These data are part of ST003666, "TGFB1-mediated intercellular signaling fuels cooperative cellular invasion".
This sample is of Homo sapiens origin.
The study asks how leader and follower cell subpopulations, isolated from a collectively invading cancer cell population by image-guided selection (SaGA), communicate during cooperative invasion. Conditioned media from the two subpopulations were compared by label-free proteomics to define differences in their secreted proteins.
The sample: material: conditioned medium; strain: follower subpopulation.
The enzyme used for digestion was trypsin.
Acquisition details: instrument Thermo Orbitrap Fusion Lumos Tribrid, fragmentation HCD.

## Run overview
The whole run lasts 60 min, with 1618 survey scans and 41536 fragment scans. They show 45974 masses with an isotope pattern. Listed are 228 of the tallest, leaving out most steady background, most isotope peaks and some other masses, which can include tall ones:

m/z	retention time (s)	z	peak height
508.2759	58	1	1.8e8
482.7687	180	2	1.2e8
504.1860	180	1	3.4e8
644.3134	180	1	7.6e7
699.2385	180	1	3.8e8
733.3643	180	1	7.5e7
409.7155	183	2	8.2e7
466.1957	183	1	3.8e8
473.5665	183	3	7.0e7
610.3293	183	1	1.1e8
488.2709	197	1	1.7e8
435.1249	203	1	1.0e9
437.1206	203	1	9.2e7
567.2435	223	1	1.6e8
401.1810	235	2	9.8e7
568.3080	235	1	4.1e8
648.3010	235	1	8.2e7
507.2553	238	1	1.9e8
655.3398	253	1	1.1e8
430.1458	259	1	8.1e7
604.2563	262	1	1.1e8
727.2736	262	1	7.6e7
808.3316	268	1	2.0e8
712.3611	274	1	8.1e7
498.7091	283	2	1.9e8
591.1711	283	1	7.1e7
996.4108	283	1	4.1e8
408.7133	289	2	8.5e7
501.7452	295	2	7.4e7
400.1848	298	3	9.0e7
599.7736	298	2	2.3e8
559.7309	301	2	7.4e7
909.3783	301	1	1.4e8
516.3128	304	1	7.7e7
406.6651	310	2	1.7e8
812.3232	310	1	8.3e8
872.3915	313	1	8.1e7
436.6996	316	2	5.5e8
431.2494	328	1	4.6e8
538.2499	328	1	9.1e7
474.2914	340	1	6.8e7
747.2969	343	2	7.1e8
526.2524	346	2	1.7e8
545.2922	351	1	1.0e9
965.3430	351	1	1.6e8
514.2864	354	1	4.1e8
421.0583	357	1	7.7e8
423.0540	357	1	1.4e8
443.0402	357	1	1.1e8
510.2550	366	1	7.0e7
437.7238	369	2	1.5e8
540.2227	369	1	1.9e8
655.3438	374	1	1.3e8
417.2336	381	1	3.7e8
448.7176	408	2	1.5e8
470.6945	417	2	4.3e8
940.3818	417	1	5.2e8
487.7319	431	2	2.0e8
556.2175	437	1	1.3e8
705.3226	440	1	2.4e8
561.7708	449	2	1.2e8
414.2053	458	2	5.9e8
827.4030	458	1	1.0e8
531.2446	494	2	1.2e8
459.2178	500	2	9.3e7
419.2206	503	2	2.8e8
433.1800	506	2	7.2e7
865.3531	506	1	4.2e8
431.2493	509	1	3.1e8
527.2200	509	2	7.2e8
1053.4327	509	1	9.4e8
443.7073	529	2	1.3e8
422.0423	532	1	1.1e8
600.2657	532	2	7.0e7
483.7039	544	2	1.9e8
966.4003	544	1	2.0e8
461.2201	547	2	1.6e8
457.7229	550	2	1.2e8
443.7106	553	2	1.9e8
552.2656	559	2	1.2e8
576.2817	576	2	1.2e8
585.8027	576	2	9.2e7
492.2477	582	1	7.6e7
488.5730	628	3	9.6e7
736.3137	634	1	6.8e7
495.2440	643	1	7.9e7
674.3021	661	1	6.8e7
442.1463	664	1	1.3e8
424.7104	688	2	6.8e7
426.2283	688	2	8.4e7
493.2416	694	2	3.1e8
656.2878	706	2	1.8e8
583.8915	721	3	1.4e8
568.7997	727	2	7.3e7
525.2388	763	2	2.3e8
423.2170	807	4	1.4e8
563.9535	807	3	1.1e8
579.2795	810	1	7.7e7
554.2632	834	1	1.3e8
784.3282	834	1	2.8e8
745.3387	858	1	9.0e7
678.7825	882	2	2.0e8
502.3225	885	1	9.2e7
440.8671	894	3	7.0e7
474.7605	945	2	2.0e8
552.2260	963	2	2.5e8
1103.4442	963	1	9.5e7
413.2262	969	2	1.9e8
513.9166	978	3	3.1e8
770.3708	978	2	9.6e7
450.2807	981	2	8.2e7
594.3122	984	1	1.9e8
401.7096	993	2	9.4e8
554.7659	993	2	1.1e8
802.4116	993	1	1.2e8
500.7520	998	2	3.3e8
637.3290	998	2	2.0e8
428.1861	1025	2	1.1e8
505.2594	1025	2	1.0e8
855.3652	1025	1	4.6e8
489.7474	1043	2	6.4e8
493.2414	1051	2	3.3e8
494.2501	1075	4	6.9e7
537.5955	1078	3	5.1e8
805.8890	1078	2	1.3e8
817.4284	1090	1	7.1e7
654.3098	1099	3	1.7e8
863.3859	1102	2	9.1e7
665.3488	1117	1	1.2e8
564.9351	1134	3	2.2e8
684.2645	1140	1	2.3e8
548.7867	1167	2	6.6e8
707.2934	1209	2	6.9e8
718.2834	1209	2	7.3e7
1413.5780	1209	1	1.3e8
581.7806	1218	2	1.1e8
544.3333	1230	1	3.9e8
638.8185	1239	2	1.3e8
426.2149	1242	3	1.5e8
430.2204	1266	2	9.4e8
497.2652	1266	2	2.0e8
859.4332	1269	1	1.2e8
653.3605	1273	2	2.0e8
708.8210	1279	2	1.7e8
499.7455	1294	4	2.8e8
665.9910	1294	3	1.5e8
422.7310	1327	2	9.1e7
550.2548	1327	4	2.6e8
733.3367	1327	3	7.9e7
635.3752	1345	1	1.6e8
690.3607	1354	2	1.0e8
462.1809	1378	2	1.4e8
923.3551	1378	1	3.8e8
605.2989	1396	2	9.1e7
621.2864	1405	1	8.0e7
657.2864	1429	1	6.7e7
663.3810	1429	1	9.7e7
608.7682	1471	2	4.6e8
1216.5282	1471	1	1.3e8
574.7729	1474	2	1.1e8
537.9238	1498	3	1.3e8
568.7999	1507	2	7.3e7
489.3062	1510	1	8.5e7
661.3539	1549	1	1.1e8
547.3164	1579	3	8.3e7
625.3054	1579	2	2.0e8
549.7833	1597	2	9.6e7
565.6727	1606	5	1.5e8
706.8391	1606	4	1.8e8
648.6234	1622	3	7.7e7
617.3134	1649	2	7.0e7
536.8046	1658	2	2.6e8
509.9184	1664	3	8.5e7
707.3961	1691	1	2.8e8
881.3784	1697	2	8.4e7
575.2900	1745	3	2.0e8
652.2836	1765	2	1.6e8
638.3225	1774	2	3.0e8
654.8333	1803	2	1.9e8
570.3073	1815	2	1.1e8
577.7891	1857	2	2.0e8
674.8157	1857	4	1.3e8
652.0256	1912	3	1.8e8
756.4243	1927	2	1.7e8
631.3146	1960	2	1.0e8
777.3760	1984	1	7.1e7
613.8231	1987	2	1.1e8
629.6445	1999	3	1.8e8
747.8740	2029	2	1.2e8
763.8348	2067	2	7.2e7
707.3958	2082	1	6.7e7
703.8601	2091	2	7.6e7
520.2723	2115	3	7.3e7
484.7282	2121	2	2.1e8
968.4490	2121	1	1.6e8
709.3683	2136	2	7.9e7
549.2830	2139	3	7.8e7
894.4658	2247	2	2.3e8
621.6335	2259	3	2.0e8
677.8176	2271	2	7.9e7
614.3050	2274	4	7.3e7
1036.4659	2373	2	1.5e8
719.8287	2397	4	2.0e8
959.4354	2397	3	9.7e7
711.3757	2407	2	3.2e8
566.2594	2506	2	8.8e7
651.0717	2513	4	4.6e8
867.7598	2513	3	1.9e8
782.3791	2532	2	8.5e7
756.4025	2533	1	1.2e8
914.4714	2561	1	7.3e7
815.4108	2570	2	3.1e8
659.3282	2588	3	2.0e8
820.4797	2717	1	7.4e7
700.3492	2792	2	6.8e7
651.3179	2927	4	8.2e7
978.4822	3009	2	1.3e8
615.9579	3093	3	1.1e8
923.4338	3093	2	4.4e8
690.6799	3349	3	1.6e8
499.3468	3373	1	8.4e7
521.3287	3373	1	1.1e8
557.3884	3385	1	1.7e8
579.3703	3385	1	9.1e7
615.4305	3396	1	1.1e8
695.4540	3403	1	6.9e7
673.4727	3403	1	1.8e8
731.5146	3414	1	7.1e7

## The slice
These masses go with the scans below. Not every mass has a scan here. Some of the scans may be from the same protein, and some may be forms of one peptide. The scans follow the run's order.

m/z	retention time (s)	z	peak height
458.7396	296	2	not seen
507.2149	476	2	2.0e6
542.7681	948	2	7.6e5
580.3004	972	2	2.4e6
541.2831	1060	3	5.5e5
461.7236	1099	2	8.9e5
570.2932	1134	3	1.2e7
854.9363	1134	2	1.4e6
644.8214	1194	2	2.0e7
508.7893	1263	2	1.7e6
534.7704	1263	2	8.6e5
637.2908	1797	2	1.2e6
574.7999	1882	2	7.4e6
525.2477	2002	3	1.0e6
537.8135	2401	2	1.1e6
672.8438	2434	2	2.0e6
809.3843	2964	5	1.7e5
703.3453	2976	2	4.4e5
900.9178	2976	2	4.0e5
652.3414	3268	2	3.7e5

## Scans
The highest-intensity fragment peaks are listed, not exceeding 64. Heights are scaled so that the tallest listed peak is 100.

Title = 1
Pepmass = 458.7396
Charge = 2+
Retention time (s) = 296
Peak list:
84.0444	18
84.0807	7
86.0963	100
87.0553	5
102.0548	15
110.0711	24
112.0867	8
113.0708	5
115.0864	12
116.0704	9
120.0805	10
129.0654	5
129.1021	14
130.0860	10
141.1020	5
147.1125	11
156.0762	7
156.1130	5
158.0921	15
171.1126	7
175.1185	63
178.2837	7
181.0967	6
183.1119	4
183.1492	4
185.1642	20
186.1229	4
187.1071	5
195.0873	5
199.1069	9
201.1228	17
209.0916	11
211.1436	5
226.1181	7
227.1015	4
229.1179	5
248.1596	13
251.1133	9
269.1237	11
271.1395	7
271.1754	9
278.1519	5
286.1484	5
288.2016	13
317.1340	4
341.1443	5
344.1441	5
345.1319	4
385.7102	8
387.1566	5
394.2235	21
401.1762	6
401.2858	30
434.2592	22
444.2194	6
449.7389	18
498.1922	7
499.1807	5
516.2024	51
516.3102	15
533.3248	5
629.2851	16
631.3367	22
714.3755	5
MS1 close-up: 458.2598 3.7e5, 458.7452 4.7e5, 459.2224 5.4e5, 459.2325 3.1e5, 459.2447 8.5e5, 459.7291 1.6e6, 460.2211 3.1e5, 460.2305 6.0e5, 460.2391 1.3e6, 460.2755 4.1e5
Labelled peaks:
| m/z | ion |
|---|---|
| 86.0963 | imm(L/I) |
| 175.1185 | y1 |
| 516.2024 | b4 |
| 401.2858 | y3 |
| 394.2235 | y6++ |
| 84.0444 | imm(E-H2O) |
| 449.7389 | p-H2O++ |
| 629.2851 | b5 |
| 158.0921 | y1-NH3 |
| 102.0548 | a1 |
| 288.2016 | y2 |
| 271.1754 | y2-NH3 |
| 112.0867 | imm(R-NH3) |
| 385.7102 | y6-NH3++ |
| 498.1922 | b4-H2O |
| 499.1807 | b4-NH3 |
| 387.1566 | b3 |
Call: EQEELIR - 45%
Protein: Nuclear receptor subfamily 1 group I member 3 (NR1I3, Q14994), if the peptide is right

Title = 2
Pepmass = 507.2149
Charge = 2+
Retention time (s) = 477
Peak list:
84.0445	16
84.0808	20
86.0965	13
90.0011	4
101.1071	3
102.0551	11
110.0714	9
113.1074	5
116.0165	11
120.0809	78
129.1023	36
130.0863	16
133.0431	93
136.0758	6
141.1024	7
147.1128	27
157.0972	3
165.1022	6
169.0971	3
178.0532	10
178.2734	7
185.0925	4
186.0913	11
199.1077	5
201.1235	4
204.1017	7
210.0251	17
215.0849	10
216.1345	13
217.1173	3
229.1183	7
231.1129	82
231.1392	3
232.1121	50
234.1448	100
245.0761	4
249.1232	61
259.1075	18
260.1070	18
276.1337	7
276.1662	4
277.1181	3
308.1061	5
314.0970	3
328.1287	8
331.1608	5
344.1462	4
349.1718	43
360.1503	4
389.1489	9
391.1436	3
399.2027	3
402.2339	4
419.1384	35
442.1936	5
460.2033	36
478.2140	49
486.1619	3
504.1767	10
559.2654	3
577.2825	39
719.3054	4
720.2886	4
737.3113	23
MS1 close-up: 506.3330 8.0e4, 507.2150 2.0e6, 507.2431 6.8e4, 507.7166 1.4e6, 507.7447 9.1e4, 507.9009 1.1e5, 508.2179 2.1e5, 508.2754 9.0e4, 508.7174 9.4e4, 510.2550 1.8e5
Labelled peaks:
| m/z | ion |
|---|---|
| 234.1448 | y2 |
| 133.0431 | imm(C(cam)) |
| 120.0809 | imm(F) |
| 249.1232 | a2 |
| 232.1121 | internal C[Carbamidomethyl]V-CO |
| 478.2140 | y4 |
| 349.1718 | y3 |
| 577.2825 | y5 |
| 129.1023 | y1-H2O |
| 460.2033 | y4-H2O |
| 419.1384 | b3-H2O |
| 147.1128 | y1 |
| 737.3113 | y6 |
| 84.0808 | imm(K-NH3) |
| 259.1075 | b2-H2O |
| 260.1070 | internal C[Carbamidomethyl]V |
| 84.0445 | imm(E-H2O) |
| 130.0863 | y1-NH3 |
| 216.1345 | y2-H2O |
| 102.0551 | a1 |
| 504.1767 | internal C[Carbamidomethyl]VED |
| 389.1489 | internal C[Carbamidomethyl]VE |
| 229.1183 | internal VE |
| 331.1608 | y3-H2O |
| 308.1061 | internal FC[Carbamidomethyl] |
| 245.0761 | internal ED |
| 344.1462 | internal VED |
| 201.1235 | internal VE-CO |
| 720.2886 | y6-NH3 |
| 719.3054 | y6-H2O |
| 101.1071 | imm(K) |
| 277.1181 | b2 |
| 217.1173 | y2-NH3 |
Call: EFC[Carbamidomethyl]VEDSK - 99%
Protein: Prostaglandin E synthase 3 (PTGES3, Q15185)

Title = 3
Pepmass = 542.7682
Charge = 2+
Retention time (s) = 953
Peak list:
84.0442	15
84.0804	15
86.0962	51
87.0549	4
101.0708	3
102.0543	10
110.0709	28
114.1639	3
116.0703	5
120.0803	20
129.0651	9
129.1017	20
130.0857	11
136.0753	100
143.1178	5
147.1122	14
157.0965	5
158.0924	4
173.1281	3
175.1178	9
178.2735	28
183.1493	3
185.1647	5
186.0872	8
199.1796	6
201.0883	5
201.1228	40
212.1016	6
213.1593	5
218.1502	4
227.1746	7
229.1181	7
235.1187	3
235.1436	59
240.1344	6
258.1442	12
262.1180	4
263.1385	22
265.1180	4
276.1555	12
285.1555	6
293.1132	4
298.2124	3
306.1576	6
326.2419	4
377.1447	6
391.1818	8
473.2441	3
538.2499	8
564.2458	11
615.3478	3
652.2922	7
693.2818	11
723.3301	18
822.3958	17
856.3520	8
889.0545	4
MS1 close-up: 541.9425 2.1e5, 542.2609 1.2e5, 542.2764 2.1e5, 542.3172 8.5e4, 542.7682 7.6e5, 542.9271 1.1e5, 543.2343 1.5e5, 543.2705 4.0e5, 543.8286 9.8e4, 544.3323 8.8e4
Labelled peaks:
| m/z | ion |
|---|---|
| 136.0753 | imm(Y) |
| 235.1436 | a2 |
| 263.1385 | b2 |
| 120.0803 | imm(F) |
| 129.1017 | y1-H2O |
| 723.3301 | y6 |
| 822.3958 | y7 |
| 84.0804 | imm(K-NH3) |
| 84.0442 | imm(E-H2O) |
| 147.1122 | y1 |
| 276.1555 | y2 |
| 258.1442 | y2-H2O |
| 130.0857 | y1-NH3 |
| 102.0543 | imm(E) |
| 391.1818 | y3 |
| 538.2499 | y4 |
| 186.0872 | internal AN |
| 652.2922 | y5 |
| 377.1447 | internal NFD |
| 285.1555 | internal VAN |
| 262.1180 | internal NF |
| 87.0549 | imm(N) |
| 158.0924 | internal AN-CO |
Call: VYVANFDEK - 99%
Protein: Rab GDP dissociation inhibitor beta (GDI2, P50395)

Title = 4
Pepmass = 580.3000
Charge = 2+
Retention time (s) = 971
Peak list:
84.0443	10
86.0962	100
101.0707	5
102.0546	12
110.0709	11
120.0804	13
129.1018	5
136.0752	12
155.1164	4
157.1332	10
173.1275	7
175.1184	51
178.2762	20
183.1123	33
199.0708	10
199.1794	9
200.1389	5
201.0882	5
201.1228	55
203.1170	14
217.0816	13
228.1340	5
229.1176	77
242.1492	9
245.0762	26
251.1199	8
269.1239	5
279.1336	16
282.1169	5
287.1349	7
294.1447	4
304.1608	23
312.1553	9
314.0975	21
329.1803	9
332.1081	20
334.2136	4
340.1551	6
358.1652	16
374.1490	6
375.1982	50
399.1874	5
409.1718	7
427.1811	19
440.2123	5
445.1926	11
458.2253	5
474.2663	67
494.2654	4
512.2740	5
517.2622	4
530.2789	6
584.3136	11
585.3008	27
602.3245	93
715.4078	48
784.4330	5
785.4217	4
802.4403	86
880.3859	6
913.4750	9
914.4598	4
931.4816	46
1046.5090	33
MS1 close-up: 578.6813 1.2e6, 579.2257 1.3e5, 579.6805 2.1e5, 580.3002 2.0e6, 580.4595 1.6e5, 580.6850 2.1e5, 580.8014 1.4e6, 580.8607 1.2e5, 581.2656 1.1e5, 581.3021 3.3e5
Labelled peaks:
| m/z | ion |
|---|---|
| 86.0962 | imm(L/I) |
| 602.3245 | y5 |
| 802.4403 | y7 |
| 229.1176 | b2 |
| 474.2663 | y4 |
| 201.1228 | a2 |
| 175.1184 | y1 |
| 375.1982 | y3 |
| 715.4078 | y6 |
| 931.4816 | y8 |
| 1046.5090 | y9 |
| 585.3008 | y5-NH3 |
| 245.0762 | internal DE |
| 304.1608 | y2 |
| 314.0975 | internal DES-H2O |
| 332.1081 | internal DES |
| 427.1811 | b4-H2O |
| 217.0816 | internal ES |
| 102.0546 | imm(E) |
| 584.3136 | y5-H2O |
| 445.1926 | b4 |
| 84.0443 | imm(E-H2O) |
| 199.0708 | internal ES-H2O |
| 329.1803 | internal SLQ |
| 242.1492 | internal LQ |
| 913.4750 | y8-H2O |
| 287.1349 | y2-NH3 |
| 228.1340 | internal QV |
| 458.2253 | internal ESLQ |
| 200.1389 | internal QV-CO |
| 784.4330 | y7-H2O |
| 201.0882 | internal AE |
| 101.0707 | imm(Q) |
| 914.4598 | y8-NH3 |
Call: LDESLQVAER - 99%
Protein: Clusterin (CLU, P10909)

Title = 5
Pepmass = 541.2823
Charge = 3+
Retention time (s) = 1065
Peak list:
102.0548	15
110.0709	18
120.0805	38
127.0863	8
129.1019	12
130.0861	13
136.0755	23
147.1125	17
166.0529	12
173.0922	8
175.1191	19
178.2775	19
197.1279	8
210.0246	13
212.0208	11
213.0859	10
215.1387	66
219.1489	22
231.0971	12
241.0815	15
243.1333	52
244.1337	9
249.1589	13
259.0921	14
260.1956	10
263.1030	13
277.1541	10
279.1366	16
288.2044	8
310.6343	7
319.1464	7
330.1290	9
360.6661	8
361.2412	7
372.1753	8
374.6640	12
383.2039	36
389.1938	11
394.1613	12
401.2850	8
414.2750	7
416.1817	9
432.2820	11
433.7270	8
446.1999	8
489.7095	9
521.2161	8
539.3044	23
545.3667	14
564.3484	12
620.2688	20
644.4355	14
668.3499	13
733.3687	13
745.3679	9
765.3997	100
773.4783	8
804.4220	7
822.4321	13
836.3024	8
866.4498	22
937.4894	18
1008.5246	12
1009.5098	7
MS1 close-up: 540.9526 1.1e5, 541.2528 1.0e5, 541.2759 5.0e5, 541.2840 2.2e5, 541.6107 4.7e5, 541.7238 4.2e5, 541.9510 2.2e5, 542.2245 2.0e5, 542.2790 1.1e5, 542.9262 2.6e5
Labelled peaks:
| m/z | ion |
|---|---|
| 110.0709 | imm(H) |
| 147.1125 | y1 |
| 102.0548 | imm(E) |
| 644.4355 | y6 |
| 545.3667 | y5 |
| 130.0861 | y1-NH3 |
| 129.1019 | y1-H2O |
| 374.6640 | b7++ |
| 432.2820 | y4 |
| 389.1938 | b4 |
| 260.1956 | y2 |
| 416.1817 | b8-H2O++ |
| 489.7095 | b9++ |
| 127.0863 | a2 |
| 773.4783 | y7 |
| 310.6343 | b6++ |
| 361.2412 | y3 |
| 414.2750 | y4-H2O |
Call: PGPHC[Carbamidomethyl]AQTEVIATLK - 99%
Protein: C-X-C motif chemokine 2 (CXCL2, P19875) (or a close relative)

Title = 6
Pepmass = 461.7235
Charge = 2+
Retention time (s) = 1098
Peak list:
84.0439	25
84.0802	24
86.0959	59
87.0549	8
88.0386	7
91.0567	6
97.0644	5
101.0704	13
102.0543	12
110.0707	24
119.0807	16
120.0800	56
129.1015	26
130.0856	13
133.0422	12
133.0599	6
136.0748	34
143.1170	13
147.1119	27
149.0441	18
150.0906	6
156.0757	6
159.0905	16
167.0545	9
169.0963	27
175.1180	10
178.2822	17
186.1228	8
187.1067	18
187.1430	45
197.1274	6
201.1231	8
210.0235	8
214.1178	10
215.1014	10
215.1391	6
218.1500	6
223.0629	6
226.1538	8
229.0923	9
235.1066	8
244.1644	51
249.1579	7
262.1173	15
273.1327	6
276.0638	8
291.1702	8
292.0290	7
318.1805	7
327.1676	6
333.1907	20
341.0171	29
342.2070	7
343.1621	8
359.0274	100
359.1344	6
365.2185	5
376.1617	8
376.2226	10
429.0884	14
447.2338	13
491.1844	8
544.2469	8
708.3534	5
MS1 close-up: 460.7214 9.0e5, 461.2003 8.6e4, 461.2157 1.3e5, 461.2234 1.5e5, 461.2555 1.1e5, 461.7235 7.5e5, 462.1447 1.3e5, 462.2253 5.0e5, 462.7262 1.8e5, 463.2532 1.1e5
Labelled peaks:
| m/z | ion |
|---|---|
| 120.0800 | imm(F) |
| 147.1119 | y1 |
| 129.1015 | y1-H2O |
| 84.0802 | imm(K-NH3) |
| 333.1907 | y2 |
| 187.1067 | a2 |
| 159.0905 | imm(W) |
| 447.2338 | y3 |
| 130.0856 | y1-NH3 |
| 215.1014 | b2 |
| 544.2469 | y4-NH3 |
| 87.0549 | imm(N) |
| 88.0386 | imm(D) |
Call: VDFNNWK - 30%
Protein: Prostaglandin E synthase 3 (PTGES3, Q15185), if the peptide is right

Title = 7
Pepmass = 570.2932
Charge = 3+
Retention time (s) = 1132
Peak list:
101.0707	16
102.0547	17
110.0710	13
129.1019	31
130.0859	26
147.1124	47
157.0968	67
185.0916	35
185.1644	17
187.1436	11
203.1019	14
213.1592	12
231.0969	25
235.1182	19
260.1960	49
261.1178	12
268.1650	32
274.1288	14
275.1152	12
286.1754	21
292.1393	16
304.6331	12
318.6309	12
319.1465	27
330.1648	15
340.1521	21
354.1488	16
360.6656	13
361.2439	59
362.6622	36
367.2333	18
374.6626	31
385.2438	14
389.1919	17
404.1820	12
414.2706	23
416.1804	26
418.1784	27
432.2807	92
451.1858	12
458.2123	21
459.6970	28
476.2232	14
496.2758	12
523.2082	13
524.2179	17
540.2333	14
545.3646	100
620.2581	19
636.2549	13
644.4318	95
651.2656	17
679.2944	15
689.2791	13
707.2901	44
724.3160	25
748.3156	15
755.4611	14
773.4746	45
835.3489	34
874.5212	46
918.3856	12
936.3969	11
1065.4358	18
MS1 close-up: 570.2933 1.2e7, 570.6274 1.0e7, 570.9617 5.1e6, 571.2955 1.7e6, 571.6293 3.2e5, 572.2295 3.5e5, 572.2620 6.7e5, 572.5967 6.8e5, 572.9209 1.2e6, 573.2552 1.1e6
Relative to scan 5, this peptide measures about 87.03 Da heavier. Recurring here: scan 5's y1, y2, y3, y4, y5, y6 and y7. Moved by the same mass, divided by the ion's charge: that scan's b4 to 476.2232 (b5 here), b6++ to 354.1488 (b7++ here), b7++ to 418.1784 (b8++ here).
Labelled peaks:
| m/z | ion |
|---|---|
| 545.3646 | y5 |
| 644.4318 | y6 |
| 432.2807 | y4 |
| 157.0968 | a2 |
| 361.2439 | y3 |
| 260.1960 | y2 |
| 147.1124 | y1 |
| 874.5212 | y8 |
| 773.4746 | y7 |
| 707.2901 | b7 |
| 185.0916 | b2 |
| 835.3489 | b8 |
| 268.1650 | internal IAT-H2O |
| 129.1019 | y1-H2O |
| 459.6970 | b9-H2O++ |
| 418.1784 | b8++ |
| 130.0859 | y1-NH3 |
| 231.0969 | internal TE |
| 414.2706 | y4-H2O |
| 286.1754 | internal IAT |
| 458.2123 | b5-H2O |
| 235.1182 | internal PH |
| 620.2581 | internal PGPHC[Carbamidomethyl]A |
| 1065.4358 | b10 |
| 389.1919 | internal PGPH |
| 185.1644 | internal VI-CO |
| 524.2179 | b10-H2O++ |
| 102.0547 | imm(E) |
| 101.0707 | imm(Q) |
| 354.1488 | b7++ |
| 292.1393 | internal GPH |
| 679.2944 | a7 |
| 330.1648 | internal TEV |
| 476.2232 | b5 |
| 203.1019 | internal TE-CO |
| 755.4611 | y7-H2O |
| 385.2438 | internal VIAT |
| 689.2791 | b7-H2O |
| 110.0710 | imm(H) |
| 636.2549 | b6 |
| 918.3856 | b9-H2O |
| 318.6309 | b6++ |
| 213.1592 | internal VI |
| 936.3969 | b9 |
Call: SPGPHC[Carbamidomethyl]AQTEVIATLK - 99%
Protein: C-X-C motif chemokine 2 (CXCL2, P19875) (or a close relative)

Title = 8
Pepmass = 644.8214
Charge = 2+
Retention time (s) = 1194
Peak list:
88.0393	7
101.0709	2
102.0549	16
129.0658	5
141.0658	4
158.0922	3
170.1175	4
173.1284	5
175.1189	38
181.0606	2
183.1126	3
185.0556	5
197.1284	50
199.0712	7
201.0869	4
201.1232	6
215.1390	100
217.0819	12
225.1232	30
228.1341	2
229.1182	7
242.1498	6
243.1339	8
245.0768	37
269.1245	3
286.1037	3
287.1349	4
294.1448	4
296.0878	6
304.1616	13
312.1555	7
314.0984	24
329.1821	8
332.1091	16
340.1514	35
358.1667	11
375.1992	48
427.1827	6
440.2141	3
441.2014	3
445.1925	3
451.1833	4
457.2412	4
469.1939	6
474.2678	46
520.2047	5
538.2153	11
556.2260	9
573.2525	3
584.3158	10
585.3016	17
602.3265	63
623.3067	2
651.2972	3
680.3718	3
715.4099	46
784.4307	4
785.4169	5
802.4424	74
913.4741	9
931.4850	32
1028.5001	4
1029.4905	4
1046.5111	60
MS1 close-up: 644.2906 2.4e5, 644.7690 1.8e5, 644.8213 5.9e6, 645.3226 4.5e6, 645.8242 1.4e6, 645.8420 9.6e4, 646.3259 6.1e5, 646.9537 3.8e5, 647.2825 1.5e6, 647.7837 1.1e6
Compared with scan 4, this peptide measures about 129.04 Da heavier. The peaks in common include that scan's y2, y3, y4, y5, y6, y7, y8 and y9.
Labelled peaks:
| m/z | ion |
|---|---|
| 215.1390 | a2 |
| 802.4424 | y7 |
| 602.3265 | y5 |
| 1046.5111 | y9 |
| 375.1992 | y3 |
| 474.2678 | y4 |
| 715.4099 | y6 |
| 175.1189 | y1 |
| 245.0768 | internal DE |
| 340.1514 | b3-H2O |
| 931.4850 | y8 |
| 225.1232 | b2-H2O |
| 314.0984 | internal DES-H2O |
| 585.3016 | y5-NH3 |
| 102.0549 | a1 |
| 332.1091 | internal DES |
| 304.1616 | y2 |
| 217.0819 | internal ES |
| 584.3158 | y5-H2O |
| 913.4741 | y8-H2O |
| 556.2260 | b5-H2O |
| 243.1339 | b2 |
| 329.1821 | internal SLQ |
| 199.0712 | internal ES-H2O |
| 88.0393 | imm(D) |
| 229.1182 | internal LD |
| 242.1498 | internal LQ |
| 469.1939 | b4-H2O |
| 201.1232 | internal SL |
| 173.1284 | internal SL-CO |
| 785.4169 | y7-NH3 |
| 287.1349 | y2-NH3 |
| 457.2412 | y4-NH3 |
| 201.0869 | internal AE |
| 1028.5001 | y9-H2O |
| 784.4307 | y7-H2O |
| 1029.4905 | y9-NH3 |
| 445.1925 | internal LDES |
| 158.0922 | y1-NH3 |
| 183.1126 | internal SL-H2O |
| 228.1341 | internal QV |
| 101.0709 | imm(Q) |
Call: ELDESLQVAER - 99%
Protein: Clusterin (CLU, P10909)

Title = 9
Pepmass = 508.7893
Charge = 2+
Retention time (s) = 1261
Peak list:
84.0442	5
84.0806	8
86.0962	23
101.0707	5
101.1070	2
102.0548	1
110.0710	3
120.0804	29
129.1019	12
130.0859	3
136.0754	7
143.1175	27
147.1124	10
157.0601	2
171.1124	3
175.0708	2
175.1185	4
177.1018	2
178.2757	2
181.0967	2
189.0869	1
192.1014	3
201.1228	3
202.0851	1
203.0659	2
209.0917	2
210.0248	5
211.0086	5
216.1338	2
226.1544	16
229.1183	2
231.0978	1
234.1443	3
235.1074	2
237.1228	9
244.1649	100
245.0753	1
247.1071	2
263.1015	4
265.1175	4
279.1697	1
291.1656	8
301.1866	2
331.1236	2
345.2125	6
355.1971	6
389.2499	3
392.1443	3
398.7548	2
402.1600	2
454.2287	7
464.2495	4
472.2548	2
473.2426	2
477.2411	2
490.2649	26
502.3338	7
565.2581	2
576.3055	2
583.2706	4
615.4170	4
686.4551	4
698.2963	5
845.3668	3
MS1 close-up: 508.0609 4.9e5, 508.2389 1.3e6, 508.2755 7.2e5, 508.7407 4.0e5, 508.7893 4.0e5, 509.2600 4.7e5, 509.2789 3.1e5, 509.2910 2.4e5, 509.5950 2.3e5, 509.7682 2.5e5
Labelled peaks:
| m/z | ion |
|---|---|
| 86.0962 | imm(L/I) |
| 502.3338 | y4 |
| 101.0707 | imm(Q) |
| 84.0442 | imm(Q-NH3) |
| 686.4551 | y6 |
| 615.4170 | y5 |
| 175.1185 | y1 |
| 389.2499 | y3 |
| 203.0659 | b2 |
| 331.1236 | b3 |
| 175.0708 | a2 |
| 402.1600 | b4 |
| 398.7548 | y7-H2O++ |
Call: SDQAIITLR - 85%
Protein: Basigin (BSG, P35613)

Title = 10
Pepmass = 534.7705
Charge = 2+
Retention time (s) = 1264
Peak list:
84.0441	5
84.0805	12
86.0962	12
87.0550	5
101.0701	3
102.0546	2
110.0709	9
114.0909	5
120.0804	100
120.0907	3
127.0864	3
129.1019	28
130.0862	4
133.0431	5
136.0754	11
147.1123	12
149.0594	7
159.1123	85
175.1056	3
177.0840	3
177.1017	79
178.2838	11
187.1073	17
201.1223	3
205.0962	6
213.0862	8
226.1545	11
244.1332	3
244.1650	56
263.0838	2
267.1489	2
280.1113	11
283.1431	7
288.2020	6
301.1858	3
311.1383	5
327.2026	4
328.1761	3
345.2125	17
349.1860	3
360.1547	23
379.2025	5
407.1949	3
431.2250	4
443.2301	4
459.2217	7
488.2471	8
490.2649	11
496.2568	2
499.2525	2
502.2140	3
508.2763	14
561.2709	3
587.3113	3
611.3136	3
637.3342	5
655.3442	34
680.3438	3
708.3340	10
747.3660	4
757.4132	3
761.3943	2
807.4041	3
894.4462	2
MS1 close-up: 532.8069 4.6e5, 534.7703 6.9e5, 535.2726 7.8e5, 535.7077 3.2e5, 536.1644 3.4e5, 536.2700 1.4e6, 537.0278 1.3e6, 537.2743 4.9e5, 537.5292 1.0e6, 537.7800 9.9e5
Labelled peaks: none made
Call: unknown

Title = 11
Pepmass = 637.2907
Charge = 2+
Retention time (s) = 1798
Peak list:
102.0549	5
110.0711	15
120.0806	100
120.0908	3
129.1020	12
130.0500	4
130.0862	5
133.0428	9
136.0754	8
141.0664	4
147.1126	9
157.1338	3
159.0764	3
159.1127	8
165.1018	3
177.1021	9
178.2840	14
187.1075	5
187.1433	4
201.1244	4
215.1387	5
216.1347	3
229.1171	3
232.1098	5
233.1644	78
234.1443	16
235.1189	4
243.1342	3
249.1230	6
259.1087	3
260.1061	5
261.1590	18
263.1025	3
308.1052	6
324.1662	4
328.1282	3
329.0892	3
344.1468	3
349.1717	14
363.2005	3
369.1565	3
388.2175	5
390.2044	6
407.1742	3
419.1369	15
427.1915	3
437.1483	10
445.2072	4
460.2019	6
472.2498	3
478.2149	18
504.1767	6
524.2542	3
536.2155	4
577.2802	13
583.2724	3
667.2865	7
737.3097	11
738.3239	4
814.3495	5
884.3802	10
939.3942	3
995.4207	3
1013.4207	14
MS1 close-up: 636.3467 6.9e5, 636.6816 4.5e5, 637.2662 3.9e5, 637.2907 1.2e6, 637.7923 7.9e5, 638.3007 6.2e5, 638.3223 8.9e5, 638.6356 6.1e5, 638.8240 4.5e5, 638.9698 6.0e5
Against scan 2, the neutral mass is about 260.15 Da heavier. Recurring here: that scan's y1, y2, y3, y4, y5 and y6.
Labelled peaks:
| m/z | ion |
|---|---|
| 120.0806 | imm(F) |
| 233.1644 | a2 |
| 478.2149 | y4 |
| 261.1590 | b2 |
| 234.1443 | y2 |
| 419.1369 | internal EFC[Carbamidomethyl]-H2O |
| 349.1717 | y3 |
| 1013.4207 | y8 |
| 577.2802 | y5 |
| 129.1020 | y1-H2O |
| 737.3097 | y6 |
| 884.3802 | y7 |
| 437.1483 | internal EFC[Carbamidomethyl] |
| 147.1126 | y1 |
| 133.0428 | imm(C(cam)) |
| 308.1052 | internal FC[Carbamidomethyl] |
| 460.2019 | y4-H2O |
| 504.1767 | internal C[Carbamidomethyl]VED |
| 390.2044 | b3 |
| 130.0862 | y1-NH3 |
| 102.0549 | imm(E) |
| 260.1061 | internal C[Carbamidomethyl]V |
| 232.1098 | internal C[Carbamidomethyl]V-CO |
| 215.1387 | internal IE-CO |
| 536.2155 | internal EFC[Carbamidomethyl]V |
| 201.1244 | internal VE-CO |
| 229.1171 | internal VE |
| 243.1342 | internal IE |
| 369.1565 | y6++ |
| 995.4207 | y8-H2O |
| 407.1742 | internal FC[Carbamidomethyl]V |
| 344.1468 | internal VED |
| 216.1347 | y2-H2O |
Call: FIEFC[Carbamidomethyl]VEDSK - 99%
Protein: Prostaglandin E synthase 3 (PTGES3, Q15185)

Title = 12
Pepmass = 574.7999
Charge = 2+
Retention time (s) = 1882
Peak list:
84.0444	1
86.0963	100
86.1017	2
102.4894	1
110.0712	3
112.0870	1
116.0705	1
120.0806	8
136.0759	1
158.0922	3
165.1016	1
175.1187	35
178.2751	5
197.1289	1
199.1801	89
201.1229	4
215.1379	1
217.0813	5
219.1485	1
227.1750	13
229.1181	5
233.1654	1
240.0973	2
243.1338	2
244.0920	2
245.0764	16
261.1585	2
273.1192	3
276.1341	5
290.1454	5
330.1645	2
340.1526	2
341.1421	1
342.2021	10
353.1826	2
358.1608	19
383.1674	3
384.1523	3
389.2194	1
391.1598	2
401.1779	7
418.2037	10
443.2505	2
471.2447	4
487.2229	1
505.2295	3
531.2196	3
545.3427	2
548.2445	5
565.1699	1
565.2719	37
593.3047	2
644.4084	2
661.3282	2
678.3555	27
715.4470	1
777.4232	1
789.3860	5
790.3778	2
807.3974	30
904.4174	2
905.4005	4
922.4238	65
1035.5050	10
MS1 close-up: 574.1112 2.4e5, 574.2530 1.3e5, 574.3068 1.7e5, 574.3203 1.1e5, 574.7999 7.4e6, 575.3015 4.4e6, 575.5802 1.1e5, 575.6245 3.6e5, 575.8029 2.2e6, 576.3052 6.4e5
Labelled peaks:
| m/z | ion |
|---|---|
| 86.0963 | imm(L/I) |
| 199.1801 | a2 |
| 922.4238 | y7 |
| 565.2719 | y4 |
| 175.1187 | y1 |
| 807.3974 | y6 |
| 678.3555 | y5 |
| 358.1608 | internal IDE |
| 245.0764 | internal DE |
| 227.1750 | b2 |
| 342.2021 | b3 |
| 1035.5050 | y8 |
| 418.2037 | y3 |
| 120.0806 | imm(F) |
| 401.1779 | y3-NH3 |
| 548.2445 | y4-NH3 |
| 229.1181 | internal ID |
| 290.1454 | y2 |
| 276.1341 | internal FQ |
| 789.3860 | y6-H2O |
| 217.0813 | internal DE-CO |
| 471.2447 | b4 |
| 905.4005 | y7-NH3 |
| 201.1229 | internal ID-CO |
| 505.2295 | internal DELF |
| 158.0922 | y1-NH3 |
| 273.1192 | y2-NH3 |
| 661.3282 | y5-NH3 |
| 391.1598 | internal FQD |
| 790.3778 | y6-NH3 |
| 340.1526 | internal IDE-H2O |
| 904.4174 | y7-H2O |
| 243.1338 | internal EL |
| 244.0920 | internal QD |
| 443.2505 | a4 |
| 261.1585 | internal LF |
| 84.0444 | imm(E-H2O) |
| 389.2194 | internal LFQ |
| 233.1654 | internal LF-CO |
| 215.1379 | internal EL-CO |
| 112.0870 | imm(R-NH3) |
Call: IIDELFQDR - 99%
Protein: Clusterin (CLU, P10909)

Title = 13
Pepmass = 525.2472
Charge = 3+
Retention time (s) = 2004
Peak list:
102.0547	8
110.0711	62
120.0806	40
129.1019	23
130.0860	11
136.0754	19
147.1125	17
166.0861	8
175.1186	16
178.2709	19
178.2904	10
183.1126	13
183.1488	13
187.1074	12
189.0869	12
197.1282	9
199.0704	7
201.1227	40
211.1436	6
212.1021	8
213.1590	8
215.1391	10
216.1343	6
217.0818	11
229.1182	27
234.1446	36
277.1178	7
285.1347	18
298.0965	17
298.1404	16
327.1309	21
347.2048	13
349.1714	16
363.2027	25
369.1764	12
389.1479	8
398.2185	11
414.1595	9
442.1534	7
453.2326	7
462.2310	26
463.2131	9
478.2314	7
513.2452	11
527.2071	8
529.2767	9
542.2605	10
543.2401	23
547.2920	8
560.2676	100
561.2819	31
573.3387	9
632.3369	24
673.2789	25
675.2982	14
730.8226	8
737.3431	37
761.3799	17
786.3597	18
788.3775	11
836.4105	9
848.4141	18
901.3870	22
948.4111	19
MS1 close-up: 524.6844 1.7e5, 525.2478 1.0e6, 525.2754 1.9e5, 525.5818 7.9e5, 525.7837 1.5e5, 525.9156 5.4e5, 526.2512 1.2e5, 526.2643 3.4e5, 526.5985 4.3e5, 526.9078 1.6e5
Labelled peaks:
| m/z | ion |
|---|---|
| 560.2676 | y5 |
| 110.0711 | imm(H) |
| 120.0806 | imm(F) |
| 201.1227 | a2 |
| 234.1446 | y2 |
| 229.1182 | b2 |
| 129.1019 | y1-H2O |
| 543.2401 | y9++ |
| 327.1309 | internal DPN |
| 948.4111 | y8 |
| 786.3597 | b6 |
| 285.1347 | internal FH |
| 147.1125 | y1 |
| 298.0965 | internal HC[Carbamidomethyl] |
| 349.1714 | y3 |
| 675.2982 | y6 |
| 788.3775 | y7 |
| 398.2185 | internal LFH |
| 130.0860 | y1-NH3 |
| 513.2452 | internal DLFH |
| 542.2605 | y5-H2O |
| 463.2131 | y4 |
| 414.1595 | internal PNDS |
| 166.0861 | y3-H2O++ |
| 389.1479 | internal C[Carbamidomethyl]ID |
| 730.8226 | y12++ |
| 212.1021 | internal PN |
| 442.1534 | internal DPND |
| 216.1343 | y2-H2O |
Call: IDLFHC[Carbamidomethyl]IDPNDSK - 99%
Protein: Prostaglandin E synthase 3 (PTGES3, Q15185)

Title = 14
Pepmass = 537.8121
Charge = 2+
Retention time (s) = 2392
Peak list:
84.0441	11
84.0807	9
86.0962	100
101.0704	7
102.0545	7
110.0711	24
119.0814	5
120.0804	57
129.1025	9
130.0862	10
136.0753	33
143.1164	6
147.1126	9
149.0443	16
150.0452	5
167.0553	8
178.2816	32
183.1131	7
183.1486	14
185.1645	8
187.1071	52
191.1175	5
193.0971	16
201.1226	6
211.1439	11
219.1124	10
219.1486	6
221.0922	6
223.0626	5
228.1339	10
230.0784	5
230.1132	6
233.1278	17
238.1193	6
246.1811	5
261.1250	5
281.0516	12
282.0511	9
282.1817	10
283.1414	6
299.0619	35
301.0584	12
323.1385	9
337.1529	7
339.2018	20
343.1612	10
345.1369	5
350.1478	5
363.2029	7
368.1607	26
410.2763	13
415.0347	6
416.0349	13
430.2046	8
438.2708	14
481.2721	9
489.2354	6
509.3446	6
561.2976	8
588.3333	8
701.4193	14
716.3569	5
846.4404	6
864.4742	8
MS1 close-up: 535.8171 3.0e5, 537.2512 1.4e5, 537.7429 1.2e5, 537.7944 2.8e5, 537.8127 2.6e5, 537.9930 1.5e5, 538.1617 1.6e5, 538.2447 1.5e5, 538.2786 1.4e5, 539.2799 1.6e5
Labelled peaks:
| m/z | ion |
|---|---|
| 86.0962 | imm(L/I) |
| 136.0753 | imm(Y) |
| 183.1486 | a2 |
| 701.4193 | y6 |
| 211.1439 | b2 |
| 343.1612 | internal LDN |
| 130.0862 | y1-NH3 |
| 84.0807 | imm(K-NH3) |
| 147.1126 | y1 |
| 129.1025 | y1-H2O |
| 481.2721 | y8++ |
| 864.4742 | y7 |
| 588.3333 | y5 |
| 489.2354 | internal PYLD |
| 246.1811 | y2 |
| 716.3569 | b6 |
Call: IPYLDNLVK - 95%
Protein: Importin-5 (IPO5, O00410)

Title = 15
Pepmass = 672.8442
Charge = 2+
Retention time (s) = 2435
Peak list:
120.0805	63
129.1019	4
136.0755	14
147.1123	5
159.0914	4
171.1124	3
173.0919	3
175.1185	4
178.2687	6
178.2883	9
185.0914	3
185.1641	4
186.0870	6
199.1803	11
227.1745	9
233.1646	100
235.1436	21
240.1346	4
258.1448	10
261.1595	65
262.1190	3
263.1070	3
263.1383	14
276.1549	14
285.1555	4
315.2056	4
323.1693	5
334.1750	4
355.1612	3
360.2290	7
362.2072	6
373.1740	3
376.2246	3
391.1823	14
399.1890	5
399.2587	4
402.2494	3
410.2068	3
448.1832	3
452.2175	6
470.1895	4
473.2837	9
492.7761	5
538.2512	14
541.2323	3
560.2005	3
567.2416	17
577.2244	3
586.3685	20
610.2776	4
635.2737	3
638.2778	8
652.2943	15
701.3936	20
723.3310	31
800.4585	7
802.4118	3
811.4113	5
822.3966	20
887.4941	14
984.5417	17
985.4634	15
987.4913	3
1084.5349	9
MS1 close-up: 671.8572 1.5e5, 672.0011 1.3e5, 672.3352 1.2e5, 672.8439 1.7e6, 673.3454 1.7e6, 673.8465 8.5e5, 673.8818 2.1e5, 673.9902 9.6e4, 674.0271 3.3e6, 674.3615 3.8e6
Against scan 3, the neutral mass is about 260.15 Da heavier. Recurring here: scan 3's y1, y2, y3, y4, y5, y6 and y7.
Labelled peaks:
| m/z | ion |
|---|---|
| 233.1646 | a2 |
| 261.1595 | b2 |
| 120.0805 | imm(F) |
| 723.3310 | y6 |
| 235.1436 | internal VY-CO |
| 822.3966 | y7 |
| 652.2943 | y5 |
| 985.4634 | y8 |
| 263.1383 | internal VY |
| 538.2512 | y4 |
| 136.0755 | imm(Y) |
| 276.1549 | y2 |
| 391.1823 | y3 |
| 258.1448 | y2-H2O |
| 1084.5349 | y9 |
| 360.2290 | b3 |
| 362.2072 | internal VYV |
| 186.0870 | internal AN |
| 147.1123 | y1 |
| 129.1019 | y1-H2O |
| 334.1750 | internal YVA |
| 285.1555 | internal VAN |
| 448.1832 | internal ANFD |
| 262.1190 | internal NF |
| 376.2246 | internal LVY |
| 171.1124 | internal VA |
| 635.2737 | y5-NH3 |
| 373.1740 | y3-H2O |
Call: FLVYVANFDEK - 99%
Protein: Rab GDP dissociation inhibitor beta (GDI2, P50395)

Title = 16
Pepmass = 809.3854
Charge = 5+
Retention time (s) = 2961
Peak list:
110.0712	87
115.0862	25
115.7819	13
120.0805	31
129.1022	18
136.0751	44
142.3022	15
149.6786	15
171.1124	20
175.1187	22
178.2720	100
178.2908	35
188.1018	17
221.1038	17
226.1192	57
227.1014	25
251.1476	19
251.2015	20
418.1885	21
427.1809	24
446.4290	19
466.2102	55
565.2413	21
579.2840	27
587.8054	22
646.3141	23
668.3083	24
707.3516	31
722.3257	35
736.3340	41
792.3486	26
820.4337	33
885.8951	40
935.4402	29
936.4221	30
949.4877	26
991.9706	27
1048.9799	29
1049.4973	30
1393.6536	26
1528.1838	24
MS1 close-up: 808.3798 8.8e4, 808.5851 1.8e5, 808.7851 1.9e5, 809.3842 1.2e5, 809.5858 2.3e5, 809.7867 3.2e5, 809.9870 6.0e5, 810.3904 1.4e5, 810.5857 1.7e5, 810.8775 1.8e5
Labelled peaks:
| m/z | ion |
|---|---|
| 110.0712 | imm(H) |
| 226.1192 | internal PQ |
| 466.2102 | y3 |
| 136.0751 | imm(Y) |
| 736.3340 | b12++ |
| 885.8951 | b15++ |
| 820.4337 | y6 |
| 707.3516 | y5 |
| 120.0805 | imm(F) |
| 1048.9799 | b18++ |
| 935.4402 | b16++ |
| 991.9706 | b17++ |
| 579.2840 | y4 |
| 949.4877 | y7 |
| 227.1014 | internal PE |
| 427.1809 | internal PEAE |
| 587.8054 | y9++ |
| 188.1018 | a2 |
Call: NTVHDQEHIMEHLEGVINKPEAEMSPQELQLHYF - 90%
Protein: Multiple coagulation factor deficiency protein 2 (MCFD2, Q8NI22)

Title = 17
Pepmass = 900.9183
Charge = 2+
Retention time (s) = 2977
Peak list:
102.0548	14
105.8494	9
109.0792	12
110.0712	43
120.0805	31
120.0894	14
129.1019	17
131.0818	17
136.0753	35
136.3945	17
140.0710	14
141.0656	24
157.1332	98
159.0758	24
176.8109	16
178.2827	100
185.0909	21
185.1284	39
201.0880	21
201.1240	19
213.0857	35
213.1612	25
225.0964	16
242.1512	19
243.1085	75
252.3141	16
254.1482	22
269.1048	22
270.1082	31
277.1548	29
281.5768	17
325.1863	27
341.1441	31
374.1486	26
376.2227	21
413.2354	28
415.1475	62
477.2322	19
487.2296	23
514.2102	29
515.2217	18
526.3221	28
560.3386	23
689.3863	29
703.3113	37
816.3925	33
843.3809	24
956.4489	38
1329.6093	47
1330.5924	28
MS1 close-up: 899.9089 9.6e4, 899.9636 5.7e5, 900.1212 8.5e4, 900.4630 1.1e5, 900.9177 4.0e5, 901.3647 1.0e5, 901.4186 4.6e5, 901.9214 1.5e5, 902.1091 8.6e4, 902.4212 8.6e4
Labelled peaks:
| m/z | ion |
|---|---|
| 157.1332 | a2 |
| 243.1085 | y2 |
| 415.1475 | internal PDSD |
| 1329.6093 | y12 |
| 110.0712 | imm(H) |
| 185.1284 | b2 |
| 703.3113 | y6 |
| 816.3925 | y7 |
| 325.1863 | b4-H2O |
| 374.1486 | y3 |
| 487.2296 | y4 |
| 242.1512 | b3 |
| 225.0964 | y2-H2O |
| 102.0548 | imm(E) |
Call: AIGTEPDSDVLSEIMHS - 99%
Protein: Importin-5 (IPO5, O00410)

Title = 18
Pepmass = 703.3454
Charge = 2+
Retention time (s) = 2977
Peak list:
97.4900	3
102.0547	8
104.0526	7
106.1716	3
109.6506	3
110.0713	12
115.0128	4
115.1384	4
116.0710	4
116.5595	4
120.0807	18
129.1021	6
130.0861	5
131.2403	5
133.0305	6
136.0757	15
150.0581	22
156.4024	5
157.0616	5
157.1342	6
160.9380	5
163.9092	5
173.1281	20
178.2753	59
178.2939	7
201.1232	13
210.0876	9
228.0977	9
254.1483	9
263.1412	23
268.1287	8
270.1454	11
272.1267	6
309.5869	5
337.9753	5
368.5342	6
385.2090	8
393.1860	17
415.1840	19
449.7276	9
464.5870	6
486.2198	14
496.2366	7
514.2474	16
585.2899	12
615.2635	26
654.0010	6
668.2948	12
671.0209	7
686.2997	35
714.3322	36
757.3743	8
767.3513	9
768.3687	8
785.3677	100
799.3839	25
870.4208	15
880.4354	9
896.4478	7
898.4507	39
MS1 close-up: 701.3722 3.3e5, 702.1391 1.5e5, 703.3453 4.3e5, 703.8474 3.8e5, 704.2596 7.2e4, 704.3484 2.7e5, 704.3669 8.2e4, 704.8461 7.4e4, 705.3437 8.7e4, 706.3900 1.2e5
Labelled peaks:
| m/z | ion |
|---|---|
| 785.3677 | b8 |
| 898.4507 | b9 |
| 714.3322 | b7 |
| 615.2635 | internal PSTEAE |
| 263.1412 | y2 |
| 150.0581 | y1 |
| 415.1840 | internal PSTE |
| 514.2474 | b5 |
| 486.2198 | internal PSTEA |
| 585.2899 | b6 |
| 880.4354 | b9-H2O |
| 767.3513 | b8-H2O |
| 385.2090 | b4 |
| 102.0547 | imm(E) |
| 757.3743 | a8 |
| 496.2366 | b5-H2O |
| 104.0526 | imm(M) |
Call: VPSTEAEALASSLM - 99%
Protein: Rab GDP dissociation inhibitor beta (GDI2, P50395)

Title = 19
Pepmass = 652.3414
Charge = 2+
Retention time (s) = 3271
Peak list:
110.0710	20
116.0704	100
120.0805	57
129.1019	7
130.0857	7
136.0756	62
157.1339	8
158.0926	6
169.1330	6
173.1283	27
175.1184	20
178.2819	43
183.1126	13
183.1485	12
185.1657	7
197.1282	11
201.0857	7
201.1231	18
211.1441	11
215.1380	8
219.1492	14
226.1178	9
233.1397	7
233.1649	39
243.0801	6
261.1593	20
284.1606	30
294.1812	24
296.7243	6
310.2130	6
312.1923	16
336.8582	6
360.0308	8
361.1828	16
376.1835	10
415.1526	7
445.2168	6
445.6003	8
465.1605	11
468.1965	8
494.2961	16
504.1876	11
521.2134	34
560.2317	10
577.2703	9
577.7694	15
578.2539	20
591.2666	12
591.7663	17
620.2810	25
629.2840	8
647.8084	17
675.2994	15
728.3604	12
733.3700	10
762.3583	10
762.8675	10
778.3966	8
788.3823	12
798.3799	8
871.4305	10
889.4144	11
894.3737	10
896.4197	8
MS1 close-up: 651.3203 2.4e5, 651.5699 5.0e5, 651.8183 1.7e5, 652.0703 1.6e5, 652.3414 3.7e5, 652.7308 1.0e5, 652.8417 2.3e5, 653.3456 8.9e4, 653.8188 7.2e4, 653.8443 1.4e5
Labelled peaks:
| m/z | ion |
|---|---|
| 116.0704 | y1 |
| 120.0805 | imm(F) |
| 233.1649 | a2 |
| 294.1812 | internal PIT-H2O |
| 261.1593 | b2 |
| 578.2539 | b5 |
| 312.1923 | internal PIT |
| 675.2994 | b6 |
| 788.3823 | b7 |
| 465.1605 | internal FDSD |
| 889.4144 | b8 |
| 197.1282 | y2-H2O |
| 376.1835 | b3 |
| 871.4305 | b8-H2O |
| 560.2317 | b5-H2O |
| 215.1380 | y2 |
| 445.2168 | b4-H2O |
Call: LFDSDPITVTVP - 99%
Protein: Clusterin (CLU, P10909)

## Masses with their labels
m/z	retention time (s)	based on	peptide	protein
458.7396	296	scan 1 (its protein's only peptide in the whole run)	EQEELIR (only a guess)	NR1I3, if the peptide is right (rests on one peptide)
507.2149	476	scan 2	EFC[Carbamidomethyl]VEDSK	PTGES3
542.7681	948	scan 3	VYVANFDEK	GDI2
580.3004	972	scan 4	LDESLQVAER	CLU
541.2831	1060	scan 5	PGPHC[Carbamidomethyl]AQTEVIATLK	CXCL2 (or a close relative)
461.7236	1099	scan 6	VDFNNWK (only a guess)	PTGES3, if the peptide is right
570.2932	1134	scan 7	SPGPHC[Carbamidomethyl]AQTEVIATLK	CXCL2 (or a close relative)
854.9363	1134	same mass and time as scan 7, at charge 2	SPGPHC[Carbamidomethyl]AQTEVIATLK	CXCL2 (or a close relative)
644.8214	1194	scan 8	ELDESLQVAER	CLU
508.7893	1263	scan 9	SDQAIITLR	BSG
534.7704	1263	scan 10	unassigned	-
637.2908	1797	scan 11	FIEFC[Carbamidomethyl]VEDSK	PTGES3
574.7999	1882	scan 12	IIDELFQDR	CLU
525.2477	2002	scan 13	IDLFHC[Carbamidomethyl]IDPNDSK	PTGES3
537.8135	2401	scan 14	IPYLDNLVK	IPO5
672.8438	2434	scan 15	FLVYVANFDEK	GDI2
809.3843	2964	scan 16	NTVHDQEHIMEHLEGVINKPEAEMSPQELQLHYF	MCFD2
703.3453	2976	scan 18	VPSTEAEALASSLM	GDI2
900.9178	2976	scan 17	AIGTEPDSDVLSEIMHS	IPO5
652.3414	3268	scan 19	LFDSDPITVTVP	CLU

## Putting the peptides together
- Scans 2, 11 and 13: 3 peptides of Prostaglandin E synthase 3 (PTGES3, Q15185). These scans cover residues 16-25 and 53-65 of its 160 residues. Scan 6 may belong here too.
- Scans 3, 15 and 18: 3 peptides of Rab GDP dissociation inhibitor beta (GDI2, P50395). These scans cover residues 119-132 and 143-153 of its 445 residues.
- Scans 4, 8, 12 and 19: 4 peptides of Clusterin (CLU, P10909). These scans cover residues 186-194, 326-336 and 409-420 of its 449 residues.
- Scans 5 and 7: 2 peptides of C-X-C motif chemokine 2 (CXCL2, P19875). These scans cover residues 64-79 of its 107 residues. Each could also come from a close relative.
- Scans 14 and 17: 2 peptides of Importin-5 (IPO5, O00410). These scans cover residues 479-487 and 756-772 of its 1097 residues.